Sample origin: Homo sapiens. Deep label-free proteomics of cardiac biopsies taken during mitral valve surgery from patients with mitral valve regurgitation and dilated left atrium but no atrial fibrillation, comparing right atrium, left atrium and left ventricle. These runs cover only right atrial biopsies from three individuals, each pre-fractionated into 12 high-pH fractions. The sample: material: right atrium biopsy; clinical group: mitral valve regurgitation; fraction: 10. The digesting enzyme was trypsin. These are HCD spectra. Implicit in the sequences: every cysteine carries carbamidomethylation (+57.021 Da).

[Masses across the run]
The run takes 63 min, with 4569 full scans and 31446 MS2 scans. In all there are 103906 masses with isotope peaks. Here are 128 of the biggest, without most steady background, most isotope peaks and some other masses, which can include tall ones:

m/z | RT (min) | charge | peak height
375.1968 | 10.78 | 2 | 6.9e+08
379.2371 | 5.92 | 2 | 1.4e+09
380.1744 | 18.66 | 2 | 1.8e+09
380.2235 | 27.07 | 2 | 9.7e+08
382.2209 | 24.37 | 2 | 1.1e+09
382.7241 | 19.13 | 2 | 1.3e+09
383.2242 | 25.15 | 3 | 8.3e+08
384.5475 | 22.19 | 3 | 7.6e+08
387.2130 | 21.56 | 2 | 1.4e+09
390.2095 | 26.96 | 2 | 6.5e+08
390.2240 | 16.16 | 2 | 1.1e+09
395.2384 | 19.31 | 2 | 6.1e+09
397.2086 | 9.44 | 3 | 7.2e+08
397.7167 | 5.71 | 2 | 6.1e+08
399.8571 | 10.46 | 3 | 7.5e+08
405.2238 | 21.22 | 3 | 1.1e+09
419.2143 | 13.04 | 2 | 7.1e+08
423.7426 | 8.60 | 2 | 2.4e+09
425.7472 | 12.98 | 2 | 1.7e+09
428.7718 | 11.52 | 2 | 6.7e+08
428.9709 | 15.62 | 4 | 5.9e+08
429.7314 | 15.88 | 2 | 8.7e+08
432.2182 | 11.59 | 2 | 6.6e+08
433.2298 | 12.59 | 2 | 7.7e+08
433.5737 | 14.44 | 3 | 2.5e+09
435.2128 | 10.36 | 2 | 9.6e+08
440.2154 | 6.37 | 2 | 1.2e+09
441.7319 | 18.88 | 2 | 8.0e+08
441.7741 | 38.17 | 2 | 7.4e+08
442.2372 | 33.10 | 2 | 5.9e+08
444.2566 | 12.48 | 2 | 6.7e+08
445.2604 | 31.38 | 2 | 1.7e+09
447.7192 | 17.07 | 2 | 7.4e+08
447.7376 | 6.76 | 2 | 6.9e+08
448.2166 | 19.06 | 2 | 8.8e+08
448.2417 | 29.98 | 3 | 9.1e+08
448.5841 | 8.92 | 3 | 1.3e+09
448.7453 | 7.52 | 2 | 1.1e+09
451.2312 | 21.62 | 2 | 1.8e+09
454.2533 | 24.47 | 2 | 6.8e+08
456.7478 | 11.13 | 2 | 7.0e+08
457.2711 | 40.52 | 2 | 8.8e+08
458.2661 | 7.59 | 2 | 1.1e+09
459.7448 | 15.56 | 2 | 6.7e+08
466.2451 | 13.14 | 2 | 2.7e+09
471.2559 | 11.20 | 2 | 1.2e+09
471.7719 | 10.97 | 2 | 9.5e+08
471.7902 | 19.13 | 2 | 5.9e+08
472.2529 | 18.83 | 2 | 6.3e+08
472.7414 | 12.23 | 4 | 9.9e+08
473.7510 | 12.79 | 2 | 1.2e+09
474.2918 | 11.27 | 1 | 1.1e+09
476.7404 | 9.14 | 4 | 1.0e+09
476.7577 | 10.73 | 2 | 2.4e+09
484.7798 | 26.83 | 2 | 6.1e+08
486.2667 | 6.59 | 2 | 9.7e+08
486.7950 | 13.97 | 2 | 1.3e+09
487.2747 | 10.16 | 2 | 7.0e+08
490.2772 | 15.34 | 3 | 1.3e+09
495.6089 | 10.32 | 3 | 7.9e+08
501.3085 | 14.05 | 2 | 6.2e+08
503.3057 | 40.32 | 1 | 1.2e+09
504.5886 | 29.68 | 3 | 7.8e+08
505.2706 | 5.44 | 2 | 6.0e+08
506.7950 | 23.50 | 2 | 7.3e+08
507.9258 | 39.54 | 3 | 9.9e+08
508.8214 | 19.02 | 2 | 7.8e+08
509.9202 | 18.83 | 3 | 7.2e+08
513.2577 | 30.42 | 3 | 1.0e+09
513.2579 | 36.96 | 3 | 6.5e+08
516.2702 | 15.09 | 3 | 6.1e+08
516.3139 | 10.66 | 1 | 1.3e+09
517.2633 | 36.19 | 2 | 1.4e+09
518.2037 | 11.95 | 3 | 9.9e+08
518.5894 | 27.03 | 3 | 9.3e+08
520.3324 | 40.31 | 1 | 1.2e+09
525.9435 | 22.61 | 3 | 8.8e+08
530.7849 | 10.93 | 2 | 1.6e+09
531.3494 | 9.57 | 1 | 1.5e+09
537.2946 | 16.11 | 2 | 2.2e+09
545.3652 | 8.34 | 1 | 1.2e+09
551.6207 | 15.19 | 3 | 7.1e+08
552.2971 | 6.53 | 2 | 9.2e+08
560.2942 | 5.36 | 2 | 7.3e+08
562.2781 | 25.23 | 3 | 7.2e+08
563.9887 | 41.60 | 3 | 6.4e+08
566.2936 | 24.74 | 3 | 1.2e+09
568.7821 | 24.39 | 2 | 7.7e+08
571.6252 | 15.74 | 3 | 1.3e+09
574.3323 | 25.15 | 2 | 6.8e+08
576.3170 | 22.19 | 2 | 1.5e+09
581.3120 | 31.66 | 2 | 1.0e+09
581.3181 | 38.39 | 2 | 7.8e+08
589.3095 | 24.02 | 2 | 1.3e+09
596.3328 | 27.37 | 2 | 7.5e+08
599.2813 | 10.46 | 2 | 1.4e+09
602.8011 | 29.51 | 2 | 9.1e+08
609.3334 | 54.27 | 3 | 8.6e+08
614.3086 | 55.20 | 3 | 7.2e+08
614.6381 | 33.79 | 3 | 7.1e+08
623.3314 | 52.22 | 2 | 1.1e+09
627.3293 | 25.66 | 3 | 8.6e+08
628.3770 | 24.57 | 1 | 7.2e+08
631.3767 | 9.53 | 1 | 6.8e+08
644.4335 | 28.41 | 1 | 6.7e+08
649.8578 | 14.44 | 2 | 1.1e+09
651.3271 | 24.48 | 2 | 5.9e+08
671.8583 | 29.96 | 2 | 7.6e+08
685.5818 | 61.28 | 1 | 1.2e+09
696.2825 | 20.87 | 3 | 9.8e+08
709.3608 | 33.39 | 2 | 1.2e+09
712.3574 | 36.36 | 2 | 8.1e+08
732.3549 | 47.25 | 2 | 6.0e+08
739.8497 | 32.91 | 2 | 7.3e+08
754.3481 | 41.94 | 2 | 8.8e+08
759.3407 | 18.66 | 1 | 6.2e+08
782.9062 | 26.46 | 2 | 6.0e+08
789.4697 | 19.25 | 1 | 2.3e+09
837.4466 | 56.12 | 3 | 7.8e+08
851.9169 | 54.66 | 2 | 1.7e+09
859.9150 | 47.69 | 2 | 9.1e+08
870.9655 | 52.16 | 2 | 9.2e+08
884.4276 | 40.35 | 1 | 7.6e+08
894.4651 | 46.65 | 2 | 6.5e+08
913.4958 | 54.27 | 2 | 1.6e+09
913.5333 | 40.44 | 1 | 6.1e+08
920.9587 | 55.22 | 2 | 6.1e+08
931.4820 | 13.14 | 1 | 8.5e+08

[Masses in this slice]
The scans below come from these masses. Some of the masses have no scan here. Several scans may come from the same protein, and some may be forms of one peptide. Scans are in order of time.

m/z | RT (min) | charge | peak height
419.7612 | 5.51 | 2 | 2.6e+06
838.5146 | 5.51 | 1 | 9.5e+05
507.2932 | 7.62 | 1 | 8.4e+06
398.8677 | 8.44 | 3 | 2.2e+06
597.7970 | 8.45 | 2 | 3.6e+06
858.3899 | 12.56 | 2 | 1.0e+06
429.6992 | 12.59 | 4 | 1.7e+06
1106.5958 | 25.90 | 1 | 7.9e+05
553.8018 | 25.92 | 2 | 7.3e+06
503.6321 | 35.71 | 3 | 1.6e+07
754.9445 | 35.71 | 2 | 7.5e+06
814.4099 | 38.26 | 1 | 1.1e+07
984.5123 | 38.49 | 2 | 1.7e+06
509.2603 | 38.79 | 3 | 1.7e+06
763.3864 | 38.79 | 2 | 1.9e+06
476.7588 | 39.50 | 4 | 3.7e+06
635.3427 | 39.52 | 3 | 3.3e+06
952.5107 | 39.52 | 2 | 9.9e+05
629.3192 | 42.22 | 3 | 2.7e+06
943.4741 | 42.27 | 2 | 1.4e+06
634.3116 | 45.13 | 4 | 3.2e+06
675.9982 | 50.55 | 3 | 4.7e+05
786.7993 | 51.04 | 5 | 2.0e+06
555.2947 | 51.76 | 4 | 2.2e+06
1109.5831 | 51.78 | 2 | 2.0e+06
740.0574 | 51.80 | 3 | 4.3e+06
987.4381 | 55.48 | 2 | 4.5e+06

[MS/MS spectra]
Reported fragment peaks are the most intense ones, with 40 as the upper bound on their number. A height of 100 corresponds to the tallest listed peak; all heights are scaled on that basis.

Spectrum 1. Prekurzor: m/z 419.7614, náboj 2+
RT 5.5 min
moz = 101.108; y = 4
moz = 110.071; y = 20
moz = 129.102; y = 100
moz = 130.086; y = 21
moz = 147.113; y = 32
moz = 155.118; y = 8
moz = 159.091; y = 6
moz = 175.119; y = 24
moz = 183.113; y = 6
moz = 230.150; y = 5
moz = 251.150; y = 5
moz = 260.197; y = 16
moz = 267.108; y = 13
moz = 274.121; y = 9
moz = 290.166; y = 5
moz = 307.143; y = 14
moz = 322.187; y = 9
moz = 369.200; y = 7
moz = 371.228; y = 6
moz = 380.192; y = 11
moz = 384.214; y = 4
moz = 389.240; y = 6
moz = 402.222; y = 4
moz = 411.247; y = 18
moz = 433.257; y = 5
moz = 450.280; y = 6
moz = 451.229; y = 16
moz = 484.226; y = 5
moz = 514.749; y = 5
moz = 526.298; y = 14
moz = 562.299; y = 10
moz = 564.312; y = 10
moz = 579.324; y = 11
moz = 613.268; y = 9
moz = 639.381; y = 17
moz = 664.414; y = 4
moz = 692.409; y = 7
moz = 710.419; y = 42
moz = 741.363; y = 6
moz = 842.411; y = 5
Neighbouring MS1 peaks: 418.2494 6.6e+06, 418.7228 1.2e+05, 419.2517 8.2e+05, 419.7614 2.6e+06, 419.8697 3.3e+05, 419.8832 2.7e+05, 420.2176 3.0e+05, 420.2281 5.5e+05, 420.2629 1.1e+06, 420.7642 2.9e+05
Sequence: KALHELK - 0.99
From: Complex I assembly factor TIMMDC1, mitochondrial (TIMMDC1, Q9NPL8)
Peak identities:
a1 101.108
immonium H 110.071
y1-H2O 129.102
y1-NH3 130.086
y1 147.113
b2-NH3 183.113
int LH 251.150
y2 260.197
int HE 267.108
b5++ 290.166
int ALH 322.187
y3-H2O 371.228
int LHE 380.192
y3 389.240
precursor-NH3++ 411.247
b4-NH3 433.257
b4 450.280
int ALHE 451.229
y4 526.298
b5-NH3 562.299
b5 579.324
y5 639.381
a6 664.414
b6 692.409
y6 710.419

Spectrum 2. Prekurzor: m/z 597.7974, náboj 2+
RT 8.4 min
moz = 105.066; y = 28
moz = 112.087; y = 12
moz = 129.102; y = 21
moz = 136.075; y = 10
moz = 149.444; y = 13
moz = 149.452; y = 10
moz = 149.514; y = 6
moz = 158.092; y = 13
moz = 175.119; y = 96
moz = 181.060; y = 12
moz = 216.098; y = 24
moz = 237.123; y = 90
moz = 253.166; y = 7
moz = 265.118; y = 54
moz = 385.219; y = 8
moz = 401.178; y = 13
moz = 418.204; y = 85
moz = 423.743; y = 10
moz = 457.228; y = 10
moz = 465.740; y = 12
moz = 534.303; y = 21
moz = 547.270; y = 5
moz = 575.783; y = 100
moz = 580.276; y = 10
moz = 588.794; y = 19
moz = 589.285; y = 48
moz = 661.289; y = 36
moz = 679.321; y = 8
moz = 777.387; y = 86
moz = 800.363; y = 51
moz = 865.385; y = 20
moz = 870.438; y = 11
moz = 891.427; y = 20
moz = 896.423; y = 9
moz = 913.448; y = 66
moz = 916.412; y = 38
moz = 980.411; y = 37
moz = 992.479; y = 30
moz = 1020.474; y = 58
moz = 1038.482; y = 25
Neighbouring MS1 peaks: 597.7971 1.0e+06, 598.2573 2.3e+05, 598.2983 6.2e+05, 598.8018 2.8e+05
Sequence: TYIRQDNER - 0.99
From: Major vault protein (MVP, Q14764)
Peak identities:
immonium R-NH3 112.087
immonium Y 136.075
y1-NH3 158.092
y1 175.119
a2 237.123
b2 265.118
y3-NH3 401.178
y3 418.204
y7-NH3++ 457.228
y7++ 465.740
b4 534.303
y8++ 547.270
precursor-H2O++ 588.794
precursor-NH3++ 589.285
y5 661.289
b6 777.387
y6-NH3 800.363
b7 891.427
y7-NH3 913.448
a8 992.479
b8 1020.474

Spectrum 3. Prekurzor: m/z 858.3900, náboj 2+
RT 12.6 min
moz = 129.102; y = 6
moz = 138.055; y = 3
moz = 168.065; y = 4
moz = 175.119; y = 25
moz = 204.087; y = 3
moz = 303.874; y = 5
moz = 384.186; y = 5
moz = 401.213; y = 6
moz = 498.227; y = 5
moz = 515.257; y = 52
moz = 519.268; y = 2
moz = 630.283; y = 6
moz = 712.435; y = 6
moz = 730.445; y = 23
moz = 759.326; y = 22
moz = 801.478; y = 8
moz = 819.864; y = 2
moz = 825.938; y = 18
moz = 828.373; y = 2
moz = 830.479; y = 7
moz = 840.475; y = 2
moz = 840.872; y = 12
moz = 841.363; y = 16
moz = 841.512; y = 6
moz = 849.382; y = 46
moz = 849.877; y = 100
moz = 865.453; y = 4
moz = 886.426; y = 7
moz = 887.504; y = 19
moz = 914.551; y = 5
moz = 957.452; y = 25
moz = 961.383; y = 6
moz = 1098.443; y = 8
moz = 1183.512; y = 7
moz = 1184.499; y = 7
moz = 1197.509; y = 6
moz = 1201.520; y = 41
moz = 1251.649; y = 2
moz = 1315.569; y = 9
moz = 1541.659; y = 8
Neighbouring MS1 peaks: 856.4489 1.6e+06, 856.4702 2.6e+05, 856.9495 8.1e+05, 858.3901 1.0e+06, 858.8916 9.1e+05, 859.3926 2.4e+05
Sequence: QSFRVHSDEDNPER - 0.99
From: LYR motif-containing protein 9 (LYRM9, A8MSI8)
Peak identities:
y1 175.119
y3-NH3 384.186
y3 401.213
y4-NH3 498.227
y4 515.257
b4 519.268
y5 630.283
y6 759.326
precursor-H2O++ 849.382
precursor-NH3++ 849.877
b8 957.452
y8 961.383
y9 1098.443
b10-H2O 1183.512
b10-NH3 1184.499
y10 1197.509
b10 1201.520
b11 1315.569
b13 1541.659

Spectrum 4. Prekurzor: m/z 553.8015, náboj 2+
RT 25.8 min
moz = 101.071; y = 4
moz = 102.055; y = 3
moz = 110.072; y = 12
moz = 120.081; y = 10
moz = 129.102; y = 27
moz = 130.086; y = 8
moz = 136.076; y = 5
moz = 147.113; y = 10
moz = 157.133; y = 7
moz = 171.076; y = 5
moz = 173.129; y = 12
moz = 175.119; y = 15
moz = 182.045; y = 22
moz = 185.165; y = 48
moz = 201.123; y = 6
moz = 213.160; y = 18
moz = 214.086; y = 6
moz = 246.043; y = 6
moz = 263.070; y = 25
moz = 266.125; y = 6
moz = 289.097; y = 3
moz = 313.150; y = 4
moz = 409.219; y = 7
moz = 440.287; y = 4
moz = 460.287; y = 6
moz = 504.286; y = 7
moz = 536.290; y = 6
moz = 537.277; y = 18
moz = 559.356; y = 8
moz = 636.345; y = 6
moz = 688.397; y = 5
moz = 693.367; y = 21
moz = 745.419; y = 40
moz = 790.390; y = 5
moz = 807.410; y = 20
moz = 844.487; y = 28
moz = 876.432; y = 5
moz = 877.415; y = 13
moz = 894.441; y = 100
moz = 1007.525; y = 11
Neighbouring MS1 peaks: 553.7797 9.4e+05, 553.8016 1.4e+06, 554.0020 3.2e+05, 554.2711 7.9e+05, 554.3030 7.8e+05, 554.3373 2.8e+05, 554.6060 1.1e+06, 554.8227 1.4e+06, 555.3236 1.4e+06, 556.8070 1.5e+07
Sequence: VLSNGVQFSR - 0.99
From: Galactose mutarotase (GALM, Q96C23)
Peak identities:
immonium Q 101.071
immonium F 120.081
int LS-CO 173.129
y1 175.119
a2 185.165
int LS 201.123
b2 213.160
y3 409.219
y4 537.277
y5 636.345
y6 693.367
y7-NH3 790.390
y7 807.410
y8-H2O 876.432
y8-NH3 877.415
y8 894.441
y9 1007.525

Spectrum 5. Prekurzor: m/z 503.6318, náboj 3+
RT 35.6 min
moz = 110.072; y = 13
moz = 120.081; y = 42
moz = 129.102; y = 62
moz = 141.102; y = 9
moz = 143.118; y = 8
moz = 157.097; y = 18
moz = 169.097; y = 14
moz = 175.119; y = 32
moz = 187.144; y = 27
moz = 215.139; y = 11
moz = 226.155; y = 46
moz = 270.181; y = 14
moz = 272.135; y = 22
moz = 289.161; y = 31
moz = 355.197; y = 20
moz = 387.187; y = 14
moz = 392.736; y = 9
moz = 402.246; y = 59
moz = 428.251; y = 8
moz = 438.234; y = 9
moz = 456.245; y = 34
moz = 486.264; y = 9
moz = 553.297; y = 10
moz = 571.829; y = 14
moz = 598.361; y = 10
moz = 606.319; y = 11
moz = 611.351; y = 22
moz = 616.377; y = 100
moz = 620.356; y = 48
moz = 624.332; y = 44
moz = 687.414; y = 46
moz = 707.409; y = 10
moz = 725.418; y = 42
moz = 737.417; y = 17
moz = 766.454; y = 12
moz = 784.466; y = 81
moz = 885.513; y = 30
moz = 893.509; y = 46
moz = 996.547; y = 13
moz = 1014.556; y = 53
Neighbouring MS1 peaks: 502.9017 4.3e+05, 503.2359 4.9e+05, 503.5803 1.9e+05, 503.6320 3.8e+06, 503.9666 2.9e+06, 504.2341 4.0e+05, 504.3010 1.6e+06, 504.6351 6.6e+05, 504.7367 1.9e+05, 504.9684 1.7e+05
Sequence: VGIPKETPALTINR - 0.99
From: 3-ketoacyl-CoA thiolase, mitochondrial (ACAA2, P42765)
Peak identities:
a2 129.102
int PA-CO 141.102
b2 157.097
int PA 169.097
y1 175.119
int LT-CO 187.144
int LT 215.139
int PK 226.155
b3 270.181
y2-NH3 272.135
y2 289.161
int PKE 355.197
y7++ 392.736
y3 402.246
int PKET 456.245
y4-NH3 486.264
int PKETP 553.297
y10++ 571.829
y5-H2O 598.361
y11-H2O++ 611.351
y5 616.377
y11++ 620.356
int PKETPA 624.332
y6 687.414
b7-H2O 707.409
b7 725.418
y7-H2O 766.454
y7 784.466
y8 885.513
b9 893.509
y9-H2O 996.547
y9 1014.556

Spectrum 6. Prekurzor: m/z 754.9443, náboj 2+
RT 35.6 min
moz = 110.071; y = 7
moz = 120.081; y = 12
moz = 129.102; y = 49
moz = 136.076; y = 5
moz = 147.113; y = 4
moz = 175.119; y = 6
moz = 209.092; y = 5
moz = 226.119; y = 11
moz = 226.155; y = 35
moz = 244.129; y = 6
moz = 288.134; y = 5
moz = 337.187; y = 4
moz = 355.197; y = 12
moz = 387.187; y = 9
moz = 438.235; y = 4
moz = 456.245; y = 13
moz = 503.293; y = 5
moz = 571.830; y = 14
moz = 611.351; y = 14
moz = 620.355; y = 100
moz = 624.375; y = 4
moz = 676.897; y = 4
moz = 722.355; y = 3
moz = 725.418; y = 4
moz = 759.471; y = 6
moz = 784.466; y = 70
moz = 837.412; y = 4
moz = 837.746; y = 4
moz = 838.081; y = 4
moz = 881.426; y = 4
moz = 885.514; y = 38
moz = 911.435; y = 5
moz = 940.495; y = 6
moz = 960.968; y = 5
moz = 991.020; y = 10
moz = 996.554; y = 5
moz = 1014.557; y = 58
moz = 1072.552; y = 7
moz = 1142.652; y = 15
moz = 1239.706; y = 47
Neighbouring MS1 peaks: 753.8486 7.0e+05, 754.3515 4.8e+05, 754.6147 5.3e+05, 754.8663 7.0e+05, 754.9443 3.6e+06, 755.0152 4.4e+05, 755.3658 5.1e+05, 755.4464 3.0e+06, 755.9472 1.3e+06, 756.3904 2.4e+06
The same neutral mass as scan 5, at another charge and at about the same time. The peaks in common include that scan's b7, y1, y7, y8, y9, y10++ and y11++.
Sequence: VGIPKETPALTINR - 0.99
From: 3-ketoacyl-CoA thiolase, mitochondrial (ACAA2, P42765)
Peak identities:
a2 129.102
y1 175.119
int PK 226.155
int PKE-H2O 337.187
int PKE 355.197
int PKET 456.245
y4 503.293
y10++ 571.830
y11-H2O++ 611.351
y11++ 620.355
b6 624.375
y12++ 676.897
b7 725.418
y7 784.466
y8 885.514
y9-H2O 996.554
y9 1014.557
y10 1142.652
y11 1239.706

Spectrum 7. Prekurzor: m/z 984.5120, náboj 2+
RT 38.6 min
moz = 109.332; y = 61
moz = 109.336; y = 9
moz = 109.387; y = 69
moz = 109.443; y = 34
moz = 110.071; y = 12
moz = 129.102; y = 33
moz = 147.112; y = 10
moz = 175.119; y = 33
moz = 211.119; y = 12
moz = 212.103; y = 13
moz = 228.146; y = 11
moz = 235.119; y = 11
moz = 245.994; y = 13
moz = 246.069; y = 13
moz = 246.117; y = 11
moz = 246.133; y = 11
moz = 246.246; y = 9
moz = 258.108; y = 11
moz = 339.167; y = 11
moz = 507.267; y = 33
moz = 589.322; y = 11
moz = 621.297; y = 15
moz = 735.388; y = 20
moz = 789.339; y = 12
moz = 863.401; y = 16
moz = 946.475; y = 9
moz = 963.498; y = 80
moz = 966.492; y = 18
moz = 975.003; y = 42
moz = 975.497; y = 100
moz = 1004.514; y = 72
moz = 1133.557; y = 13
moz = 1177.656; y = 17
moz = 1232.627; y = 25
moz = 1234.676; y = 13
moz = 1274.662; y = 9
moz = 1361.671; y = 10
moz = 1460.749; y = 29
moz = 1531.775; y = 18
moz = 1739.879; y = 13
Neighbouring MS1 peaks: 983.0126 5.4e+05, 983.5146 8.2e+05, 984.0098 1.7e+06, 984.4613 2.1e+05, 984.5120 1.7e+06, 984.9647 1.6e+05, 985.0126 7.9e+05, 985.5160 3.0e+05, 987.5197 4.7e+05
Sequence: ARAHGLEVEPSALEQGFR at M+1 - 0.90
From: Haloacid dehalogenase-like hydrolase domain-containing protein 3 (HDHD3, Q9BSH5)
Peak identities:
immonium H 110.071
y1 175.119
b2-NH3 211.119
b2 228.146
int EQ 258.108
y4 507.267
b6-NH3 589.322
b7 735.388
b9-NH3 946.475
b9 963.498
precursor-H2O++ 975.003
precursor-NH3++ 975.497
y9 1004.514
y10 1133.557
y11 1232.627
y12 1361.671
b14 1460.749
y14 1531.775
y16 1739.879

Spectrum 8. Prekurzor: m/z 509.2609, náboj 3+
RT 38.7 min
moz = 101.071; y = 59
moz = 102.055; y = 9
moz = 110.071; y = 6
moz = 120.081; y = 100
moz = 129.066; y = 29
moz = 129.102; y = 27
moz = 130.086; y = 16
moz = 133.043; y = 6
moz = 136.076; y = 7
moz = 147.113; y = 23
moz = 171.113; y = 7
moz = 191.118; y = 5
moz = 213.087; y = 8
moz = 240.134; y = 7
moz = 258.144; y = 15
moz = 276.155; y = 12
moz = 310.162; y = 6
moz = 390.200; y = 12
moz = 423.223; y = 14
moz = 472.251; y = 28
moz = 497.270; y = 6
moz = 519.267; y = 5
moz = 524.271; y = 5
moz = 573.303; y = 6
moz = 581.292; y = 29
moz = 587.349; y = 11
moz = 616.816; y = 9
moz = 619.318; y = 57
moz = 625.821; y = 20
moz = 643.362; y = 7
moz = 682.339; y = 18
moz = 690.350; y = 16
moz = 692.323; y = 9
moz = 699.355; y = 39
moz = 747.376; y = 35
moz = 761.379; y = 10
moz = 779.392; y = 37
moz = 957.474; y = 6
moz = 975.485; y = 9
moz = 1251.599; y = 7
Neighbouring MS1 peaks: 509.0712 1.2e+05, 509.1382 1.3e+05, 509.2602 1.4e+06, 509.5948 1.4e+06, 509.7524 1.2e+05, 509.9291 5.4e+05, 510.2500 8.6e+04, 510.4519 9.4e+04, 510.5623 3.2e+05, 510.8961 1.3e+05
Sequence: GAFSRLDPTGTFEK - 0.99
From: 2,4-dienoyl-CoA reductase [(3E)-enoyl-CoA-producing], mitochondrial (DECR1, Q16698)
Peak identities:
a2 101.071
immonium E 102.055
immonium F 120.081
b2 129.066
y1-H2O 129.102
y1-NH3 130.086
y1 147.113
int DP 213.087
y2-H2O 258.144
y2 276.155
y7++ 390.200
y3 423.223
int SRLD 472.251
b5 519.267
y4 524.271
y10-H2O++ 573.303
y5 581.292
y6 682.339
y12-H2O++ 690.350
y12++ 699.355
b7 747.376
y7-H2O 761.379
y7 779.392

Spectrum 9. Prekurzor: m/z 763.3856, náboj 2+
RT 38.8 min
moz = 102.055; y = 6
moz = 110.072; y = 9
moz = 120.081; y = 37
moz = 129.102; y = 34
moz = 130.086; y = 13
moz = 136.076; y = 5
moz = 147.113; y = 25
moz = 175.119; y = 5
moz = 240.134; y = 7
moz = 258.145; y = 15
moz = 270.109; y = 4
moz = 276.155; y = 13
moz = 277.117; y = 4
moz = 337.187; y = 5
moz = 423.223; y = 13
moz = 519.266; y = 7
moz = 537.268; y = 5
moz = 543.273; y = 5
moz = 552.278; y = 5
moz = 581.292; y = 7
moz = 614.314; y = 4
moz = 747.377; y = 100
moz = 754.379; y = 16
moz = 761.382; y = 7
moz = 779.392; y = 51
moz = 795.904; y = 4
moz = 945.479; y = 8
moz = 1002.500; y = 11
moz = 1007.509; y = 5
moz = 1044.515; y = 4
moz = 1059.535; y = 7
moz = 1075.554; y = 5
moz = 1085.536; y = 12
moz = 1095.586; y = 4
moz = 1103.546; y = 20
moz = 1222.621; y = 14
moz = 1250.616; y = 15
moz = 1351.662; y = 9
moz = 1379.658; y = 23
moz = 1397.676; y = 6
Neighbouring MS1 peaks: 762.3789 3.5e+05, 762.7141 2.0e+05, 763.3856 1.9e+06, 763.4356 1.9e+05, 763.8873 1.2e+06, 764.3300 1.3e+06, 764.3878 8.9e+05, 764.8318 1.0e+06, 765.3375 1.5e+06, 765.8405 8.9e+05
The same neutral mass as scan 8, in a different charge state and at about the same time. Shared peaks include that scan's b5, b7, y1, y2, y3, y5 and y7.
Sequence: GAFSRLDPTGTFEK - 0.99
From: 2,4-dienoyl-CoA reductase [(3E)-enoyl-CoA-producing], mitochondrial (DECR1, Q16698)
Peak identities:
immonium E 102.055
immonium F 120.081
y1-H2O 129.102
y1-NH3 130.086
y1 147.113
y2-H2O 258.145
y2 276.155
int FE 277.117
y3 423.223
b5 519.266
b11-H2O++ 543.273
b11++ 552.278
y5 581.292
b7 747.377
precursor-H2O++ 754.379
y7-H2O 761.382
y7 779.392
b9 945.479
b10 1002.500
y9 1007.509
a11 1075.554
b11-H2O 1085.536
b11 1103.546
a12 1222.621
b12 1250.616
a13 1351.662
b13 1379.658

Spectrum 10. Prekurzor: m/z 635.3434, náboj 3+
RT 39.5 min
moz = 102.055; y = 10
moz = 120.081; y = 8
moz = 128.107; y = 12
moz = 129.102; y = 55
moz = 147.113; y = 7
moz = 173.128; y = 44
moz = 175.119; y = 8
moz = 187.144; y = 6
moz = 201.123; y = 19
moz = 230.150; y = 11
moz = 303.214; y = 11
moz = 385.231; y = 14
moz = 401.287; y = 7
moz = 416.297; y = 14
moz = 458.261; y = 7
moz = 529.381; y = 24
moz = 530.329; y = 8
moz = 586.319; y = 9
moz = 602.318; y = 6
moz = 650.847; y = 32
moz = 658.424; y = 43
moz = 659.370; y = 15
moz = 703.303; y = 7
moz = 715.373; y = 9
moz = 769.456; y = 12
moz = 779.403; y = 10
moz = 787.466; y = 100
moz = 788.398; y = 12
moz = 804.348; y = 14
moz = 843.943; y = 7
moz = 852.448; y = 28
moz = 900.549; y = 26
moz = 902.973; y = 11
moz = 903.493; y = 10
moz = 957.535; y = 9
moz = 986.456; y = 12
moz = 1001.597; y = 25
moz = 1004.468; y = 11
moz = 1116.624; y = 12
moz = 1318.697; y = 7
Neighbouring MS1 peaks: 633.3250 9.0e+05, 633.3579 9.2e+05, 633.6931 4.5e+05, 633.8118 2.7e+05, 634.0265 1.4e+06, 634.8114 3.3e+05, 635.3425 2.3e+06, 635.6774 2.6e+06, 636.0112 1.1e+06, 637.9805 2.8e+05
Sequence: VTKEQW(+15.99)DTIEELIRK - 0.90
From: 2,4-dienoyl-CoA reductase [(3E)-enoyl-CoA-producing], mitochondrial (DECR1, Q16698)
Peak identities:
immonium E 102.055
y1-H2O 129.102
y1 147.113
a2 173.128
b2 201.123
int TK 230.150
y2 303.214
y6-H2O++ 385.231
y3 416.297
b4 458.261
y4 529.381
b5 586.319
y14+++ 602.318
y10-H2O++ 650.847
y5 658.424
y11-NH3++ 715.373
y6-H2O 769.456
y12-H2O++ 779.403
y6 787.466
b6 788.398
y13-NH3++ 843.943
y13++ 852.448
y7 900.549
y14++ 902.973
b8-H2O 986.456
y8 1001.597
b8 1004.468
y9 1116.624
y10 1318.697

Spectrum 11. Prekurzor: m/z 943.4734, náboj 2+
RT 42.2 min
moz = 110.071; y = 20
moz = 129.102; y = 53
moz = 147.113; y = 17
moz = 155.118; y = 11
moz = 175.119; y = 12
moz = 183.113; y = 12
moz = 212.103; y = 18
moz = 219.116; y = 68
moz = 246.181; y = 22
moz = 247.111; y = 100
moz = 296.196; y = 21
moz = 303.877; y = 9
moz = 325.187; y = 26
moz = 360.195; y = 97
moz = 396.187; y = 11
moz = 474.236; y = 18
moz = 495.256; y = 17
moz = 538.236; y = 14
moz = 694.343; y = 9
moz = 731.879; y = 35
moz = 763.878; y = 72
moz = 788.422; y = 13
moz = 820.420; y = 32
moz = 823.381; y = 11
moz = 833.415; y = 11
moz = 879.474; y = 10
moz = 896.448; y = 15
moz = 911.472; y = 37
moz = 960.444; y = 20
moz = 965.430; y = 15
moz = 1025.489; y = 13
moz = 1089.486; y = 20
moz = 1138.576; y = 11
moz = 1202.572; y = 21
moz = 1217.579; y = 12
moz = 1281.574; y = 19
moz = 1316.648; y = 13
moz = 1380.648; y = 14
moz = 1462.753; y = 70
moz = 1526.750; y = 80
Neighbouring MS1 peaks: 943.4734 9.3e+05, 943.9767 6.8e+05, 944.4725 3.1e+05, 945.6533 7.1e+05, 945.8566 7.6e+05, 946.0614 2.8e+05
Sequence: M(+15.99)VLPNLLEHETM(+15.99)AEVK - 0.99
From: Secreted frizzled-related protein 1 (SFRP1, Q8N474)
Peak identities:
immonium H 110.071
y1-H2O 129.102
y1 147.113
b2-CH4SO 183.113
int PN 212.103
a2 219.116
y2 246.181
b2 247.111
b3-CH4SO 296.196
int LPN 325.187
b3 360.195
y6 694.343
y13-CH4SO++ 731.879
y13++ 763.878
y14-CH4SO++ 788.422
y14++ 820.420
y7 823.381
y8-CH4SO 896.448
precursor-CH4SO++ 911.472
y8 960.444
y9-CH4SO 1025.489
y9 1089.486
y10-CH4SO 1138.576
y10 1202.572
y13-CH4SO 1462.753
y13 1526.750

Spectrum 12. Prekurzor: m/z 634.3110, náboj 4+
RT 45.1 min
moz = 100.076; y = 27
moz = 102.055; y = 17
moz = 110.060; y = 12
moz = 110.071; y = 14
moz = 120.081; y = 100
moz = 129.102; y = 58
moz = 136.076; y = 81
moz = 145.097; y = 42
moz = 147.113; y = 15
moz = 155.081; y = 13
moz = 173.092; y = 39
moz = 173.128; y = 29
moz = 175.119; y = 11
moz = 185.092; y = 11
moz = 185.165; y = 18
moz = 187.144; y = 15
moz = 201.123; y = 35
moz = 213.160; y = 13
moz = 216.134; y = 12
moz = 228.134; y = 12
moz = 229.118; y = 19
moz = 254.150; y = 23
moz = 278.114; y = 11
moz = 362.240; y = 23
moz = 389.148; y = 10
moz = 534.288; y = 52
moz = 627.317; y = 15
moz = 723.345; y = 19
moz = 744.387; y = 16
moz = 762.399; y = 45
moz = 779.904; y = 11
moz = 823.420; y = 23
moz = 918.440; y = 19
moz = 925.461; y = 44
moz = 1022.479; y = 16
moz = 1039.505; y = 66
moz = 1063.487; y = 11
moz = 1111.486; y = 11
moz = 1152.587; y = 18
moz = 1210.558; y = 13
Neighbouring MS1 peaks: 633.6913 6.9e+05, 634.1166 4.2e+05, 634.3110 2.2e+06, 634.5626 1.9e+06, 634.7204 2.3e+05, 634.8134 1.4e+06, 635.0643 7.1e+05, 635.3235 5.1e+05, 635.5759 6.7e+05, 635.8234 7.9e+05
Sequence: ATVECVKDQFGFINYEVGDSKK - 0.90
From: Cold shock domain-containing protein E1 (CSDE1, O75534)
Peak identities:
immonium E 102.055
immonium F 120.081
y1-H2O 129.102
immonium Y 136.076
a2 145.097
y1 147.113
b2-H2O 155.081
b2 173.092
int TV-CO 173.128
int TV 201.123
int SK 216.134
int IN 228.134
int VE 229.118
b3-H2O 254.150
int NY 278.114
y3 362.240
int VEC 389.148
y5 534.288
y7-H2O 744.387
y7 762.399
y8 925.461
y9-NH3 1022.479
y9 1039.505
y10 1152.587

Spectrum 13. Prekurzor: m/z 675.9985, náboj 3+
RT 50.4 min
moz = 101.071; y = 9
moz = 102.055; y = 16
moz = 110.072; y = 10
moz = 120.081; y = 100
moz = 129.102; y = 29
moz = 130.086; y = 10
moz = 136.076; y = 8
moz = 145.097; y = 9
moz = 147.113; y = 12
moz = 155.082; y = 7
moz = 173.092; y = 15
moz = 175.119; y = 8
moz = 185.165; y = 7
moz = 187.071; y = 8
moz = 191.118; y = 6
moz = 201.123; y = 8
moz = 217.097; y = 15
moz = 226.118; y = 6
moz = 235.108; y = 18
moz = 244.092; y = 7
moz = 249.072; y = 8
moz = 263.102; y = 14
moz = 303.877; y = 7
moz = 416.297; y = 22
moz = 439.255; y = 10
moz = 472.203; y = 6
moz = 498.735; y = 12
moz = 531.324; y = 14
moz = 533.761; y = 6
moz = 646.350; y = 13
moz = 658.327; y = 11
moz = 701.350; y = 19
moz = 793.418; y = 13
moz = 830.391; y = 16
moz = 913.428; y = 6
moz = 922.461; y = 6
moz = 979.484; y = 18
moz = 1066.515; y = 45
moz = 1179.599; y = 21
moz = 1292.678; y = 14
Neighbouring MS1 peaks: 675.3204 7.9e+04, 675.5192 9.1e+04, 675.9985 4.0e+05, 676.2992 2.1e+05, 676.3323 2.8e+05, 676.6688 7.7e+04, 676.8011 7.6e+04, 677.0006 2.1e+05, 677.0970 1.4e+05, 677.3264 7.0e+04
Sequence: FDGGEEVLISGEFN(+0.98)DLRK - 0.99
From: 2,4-dienoyl-CoA reductase [(3E)-enoyl-CoA-producing], mitochondrial (DECR1, Q16698)
Peak identities:
immonium E 102.055
immonium F 120.081
y1-H2O 129.102
y1-NH3 130.086
y1 147.113
int GE 187.071
int IS 201.123
a2 235.108
int GGE 244.092
b2 263.102
y3 416.297
y4 531.324
y9++ 533.761
y5 646.350
y6 793.418
y7 922.461
y8 979.484
y9 1066.515
y10 1179.599
y11 1292.678

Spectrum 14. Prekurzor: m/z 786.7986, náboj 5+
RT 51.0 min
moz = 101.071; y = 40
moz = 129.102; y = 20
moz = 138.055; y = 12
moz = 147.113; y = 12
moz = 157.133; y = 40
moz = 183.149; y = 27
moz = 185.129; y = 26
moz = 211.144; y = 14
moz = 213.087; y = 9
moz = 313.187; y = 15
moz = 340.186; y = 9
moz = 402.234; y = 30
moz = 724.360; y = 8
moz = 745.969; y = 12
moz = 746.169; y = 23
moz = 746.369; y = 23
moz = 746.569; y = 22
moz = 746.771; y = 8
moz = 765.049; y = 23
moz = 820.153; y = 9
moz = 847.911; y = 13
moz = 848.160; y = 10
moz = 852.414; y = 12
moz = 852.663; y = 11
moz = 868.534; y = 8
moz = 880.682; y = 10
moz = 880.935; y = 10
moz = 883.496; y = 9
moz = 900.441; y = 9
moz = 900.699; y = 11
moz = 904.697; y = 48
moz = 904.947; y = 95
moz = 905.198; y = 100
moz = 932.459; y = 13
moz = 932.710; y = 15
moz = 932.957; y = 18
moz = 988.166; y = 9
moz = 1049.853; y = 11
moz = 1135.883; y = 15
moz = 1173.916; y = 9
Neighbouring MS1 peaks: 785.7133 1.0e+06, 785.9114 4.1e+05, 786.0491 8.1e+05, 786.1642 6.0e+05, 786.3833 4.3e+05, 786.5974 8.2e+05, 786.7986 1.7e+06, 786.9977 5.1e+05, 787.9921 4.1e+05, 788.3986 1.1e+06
Sequence: ALQPLEEGEDEEKVSHQAGDHWLIRGPLEYVPSAK at M+2 - 0.60
From: Major vault protein (MVP, Q14764), if the peptide is right
Peak identities:
immonium Q 101.071
y1-H2O 129.102
y1 147.113
a2 157.133
b2 185.129
b3 313.187
y4 402.234
y15++ 883.496
y28+++ 1049.853
y30+++ 1135.883

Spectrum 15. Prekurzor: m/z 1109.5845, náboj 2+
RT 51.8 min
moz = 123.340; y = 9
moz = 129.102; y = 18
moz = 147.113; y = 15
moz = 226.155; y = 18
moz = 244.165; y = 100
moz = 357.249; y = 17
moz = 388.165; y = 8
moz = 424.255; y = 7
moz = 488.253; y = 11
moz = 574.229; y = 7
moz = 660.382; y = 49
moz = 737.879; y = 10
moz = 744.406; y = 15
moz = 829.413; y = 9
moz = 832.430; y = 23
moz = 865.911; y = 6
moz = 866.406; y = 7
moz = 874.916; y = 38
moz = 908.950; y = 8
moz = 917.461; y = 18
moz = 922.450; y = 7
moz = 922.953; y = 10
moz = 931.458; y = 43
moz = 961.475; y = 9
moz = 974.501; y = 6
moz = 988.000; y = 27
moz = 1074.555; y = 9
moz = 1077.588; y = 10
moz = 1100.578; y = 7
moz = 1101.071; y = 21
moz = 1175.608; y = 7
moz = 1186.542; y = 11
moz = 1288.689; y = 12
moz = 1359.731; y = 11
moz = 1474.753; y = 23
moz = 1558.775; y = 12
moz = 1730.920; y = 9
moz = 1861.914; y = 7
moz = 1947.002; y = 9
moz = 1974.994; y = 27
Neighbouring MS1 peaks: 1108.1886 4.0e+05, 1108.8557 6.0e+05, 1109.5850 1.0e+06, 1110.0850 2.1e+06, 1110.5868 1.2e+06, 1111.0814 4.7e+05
Sequence: RKFLDGDELTLADCNLLPK - 0.99
From: Chloride intracellular channel protein 5 (CLIC5, Q9NZA1) (or a close relative)
Peak identities:
y1-H2O 129.102
y1 147.113
y2-H2O 226.155
y2 244.165
y3 357.249
int CNL 388.165
b5 660.382
b13++ 737.879
y6 744.406
b7 832.430
b15-H2O++ 865.911
b15-NH3++ 866.406
b15++ 874.916
b16-H2O++ 922.450
b16-NH3++ 922.953
b16++ 931.458
b8 961.475
b17++ 988.000
b9 1074.555
precursor-H2O++ 1100.578
precursor-NH3++ 1101.071
b10 1175.608
b11 1288.689
b12 1359.731
b13 1474.753
y14 1558.775
b16 1861.914
a17 1947.002
b17 1974.994

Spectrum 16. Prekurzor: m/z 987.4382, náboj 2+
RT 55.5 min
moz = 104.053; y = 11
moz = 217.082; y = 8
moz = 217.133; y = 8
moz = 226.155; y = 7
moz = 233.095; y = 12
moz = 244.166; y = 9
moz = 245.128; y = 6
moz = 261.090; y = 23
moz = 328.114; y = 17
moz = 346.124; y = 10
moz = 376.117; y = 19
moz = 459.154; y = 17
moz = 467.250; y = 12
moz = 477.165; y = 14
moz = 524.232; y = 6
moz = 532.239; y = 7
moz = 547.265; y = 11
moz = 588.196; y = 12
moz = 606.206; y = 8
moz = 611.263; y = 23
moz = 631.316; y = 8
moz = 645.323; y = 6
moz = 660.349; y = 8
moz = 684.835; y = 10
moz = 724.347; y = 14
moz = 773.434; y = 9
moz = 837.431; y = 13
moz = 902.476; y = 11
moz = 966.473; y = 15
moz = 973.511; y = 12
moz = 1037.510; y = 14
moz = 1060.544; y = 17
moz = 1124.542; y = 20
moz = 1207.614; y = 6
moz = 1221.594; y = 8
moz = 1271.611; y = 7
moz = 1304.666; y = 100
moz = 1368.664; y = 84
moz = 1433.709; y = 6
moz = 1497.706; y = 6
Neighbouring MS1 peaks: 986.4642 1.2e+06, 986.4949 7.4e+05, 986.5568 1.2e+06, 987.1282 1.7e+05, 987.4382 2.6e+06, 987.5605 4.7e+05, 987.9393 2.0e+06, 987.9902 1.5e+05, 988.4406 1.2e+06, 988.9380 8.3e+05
Sequence: MEDTEPFSAELLSAMM(+15.99)R - 0.50; alternatively MEDTEPFSAELLSAM(+15.99)MR - 0.50
From: Guanine nucleotide-binding protein G(o) subunit alpha (GNAO1, P09471)
Peak identities for the leading candidate:
immonium M 104.053
int DT 217.082
int PF-CO 217.133
a2 233.095
int PF 245.128
b2 261.090
int EDT-H2O 328.114
int EDT 346.124
b3 376.117
b4-H2O 459.154
b4 477.165
y4 524.232
int PFSAE 532.239
y5-CH4SO 547.265
b5-H2O 588.196
b5 606.206
y5 611.263
int PFSAEL 645.323
y6-CH4SO 660.349
y12++ 684.835
y6 724.347
y7-CH4SO 773.434
y7 837.431
y8-CH4SO 902.476
y8 966.473
y9-CH4SO 973.511
y9 1037.510
y10-CH4SO 1060.544
y10 1124.542
y11-CH4SO 1207.614
y11 1271.611
y12-CH4SO 1304.666
y12 1368.664
y13-CH4SO 1433.709
y13 1497.706

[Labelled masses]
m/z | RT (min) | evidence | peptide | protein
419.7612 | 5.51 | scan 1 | KALHELK | TIMMDC1
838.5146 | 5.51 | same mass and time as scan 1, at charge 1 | KALHELK | TIMMDC1
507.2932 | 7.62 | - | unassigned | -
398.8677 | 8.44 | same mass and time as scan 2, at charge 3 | TYIRQDNER | MVP
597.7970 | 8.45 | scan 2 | TYIRQDNER | MVP
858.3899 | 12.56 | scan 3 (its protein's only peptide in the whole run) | QSFRVHSDEDNPER | LYRM9 (rests on one peptide)
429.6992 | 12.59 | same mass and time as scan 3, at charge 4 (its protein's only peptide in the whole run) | QSFRVHSDEDNPER | LYRM9 (rests on one peptide)
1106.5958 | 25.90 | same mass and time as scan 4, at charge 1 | VLSNGVQFSR | GALM
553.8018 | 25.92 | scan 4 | VLSNGVQFSR | GALM
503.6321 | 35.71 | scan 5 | VGIPKETPALTINR | ACAA2
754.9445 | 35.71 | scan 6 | VGIPKETPALTINR | ACAA2
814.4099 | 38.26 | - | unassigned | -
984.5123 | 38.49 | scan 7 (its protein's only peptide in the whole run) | ARAHGLEVEPSALEQGFR at M+1 | HDHD3 (rests on one peptide)
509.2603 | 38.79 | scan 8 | GAFSRLDPTGTFEK | DECR1
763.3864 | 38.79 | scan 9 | GAFSRLDPTGTFEK | DECR1
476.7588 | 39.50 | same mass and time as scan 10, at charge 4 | VTKEQW(+15.99)DTIEELIRK | DECR1
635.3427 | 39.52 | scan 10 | VTKEQW(+15.99)DTIEELIRK | DECR1
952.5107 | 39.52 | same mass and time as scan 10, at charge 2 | VTKEQW(+15.99)DTIEELIRK | DECR1
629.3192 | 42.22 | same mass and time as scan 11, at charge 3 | M(+15.99)VLPNLLEHETM(+15.99)AEVK | SFRP1
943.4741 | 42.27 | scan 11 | M(+15.99)VLPNLLEHETM(+15.99)AEVK | SFRP1
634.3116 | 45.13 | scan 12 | ATVECVKDQFGFINYEVGDSKK | CSDE1
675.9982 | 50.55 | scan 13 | FDGGEEVLISGEFN(+0.98)DLRK | DECR1
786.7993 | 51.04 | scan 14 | ALQPLEEGEDEEKVSHQAGDHWLIRGPLEYVPSAK at M+2 (uncertain) | MVP, if the peptide is right
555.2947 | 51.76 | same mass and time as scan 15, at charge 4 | RKFLDGDELTLADCNLLPK | CLIC5 (or a close relative)
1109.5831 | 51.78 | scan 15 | RKFLDGDELTLADCNLLPK | CLIC5 (or a close relative)
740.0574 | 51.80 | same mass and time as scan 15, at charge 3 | RKFLDGDELTLADCNLLPK | CLIC5 (or a close relative)
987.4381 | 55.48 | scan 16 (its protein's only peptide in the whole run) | MEDTEPFSAELLSAMM(+15.99)R (site uncertain) | GNAO1 (rests on one peptide)

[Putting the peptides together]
- Scans 8, 9, 10 and 13: 3 peptides of 2,4-dienoyl-CoA reductase [(3E)-enoyl-CoA-producing], mitochondrial (DECR1, Q16698). These scans cover residues 247-260 and 299-331 of its 335 residues.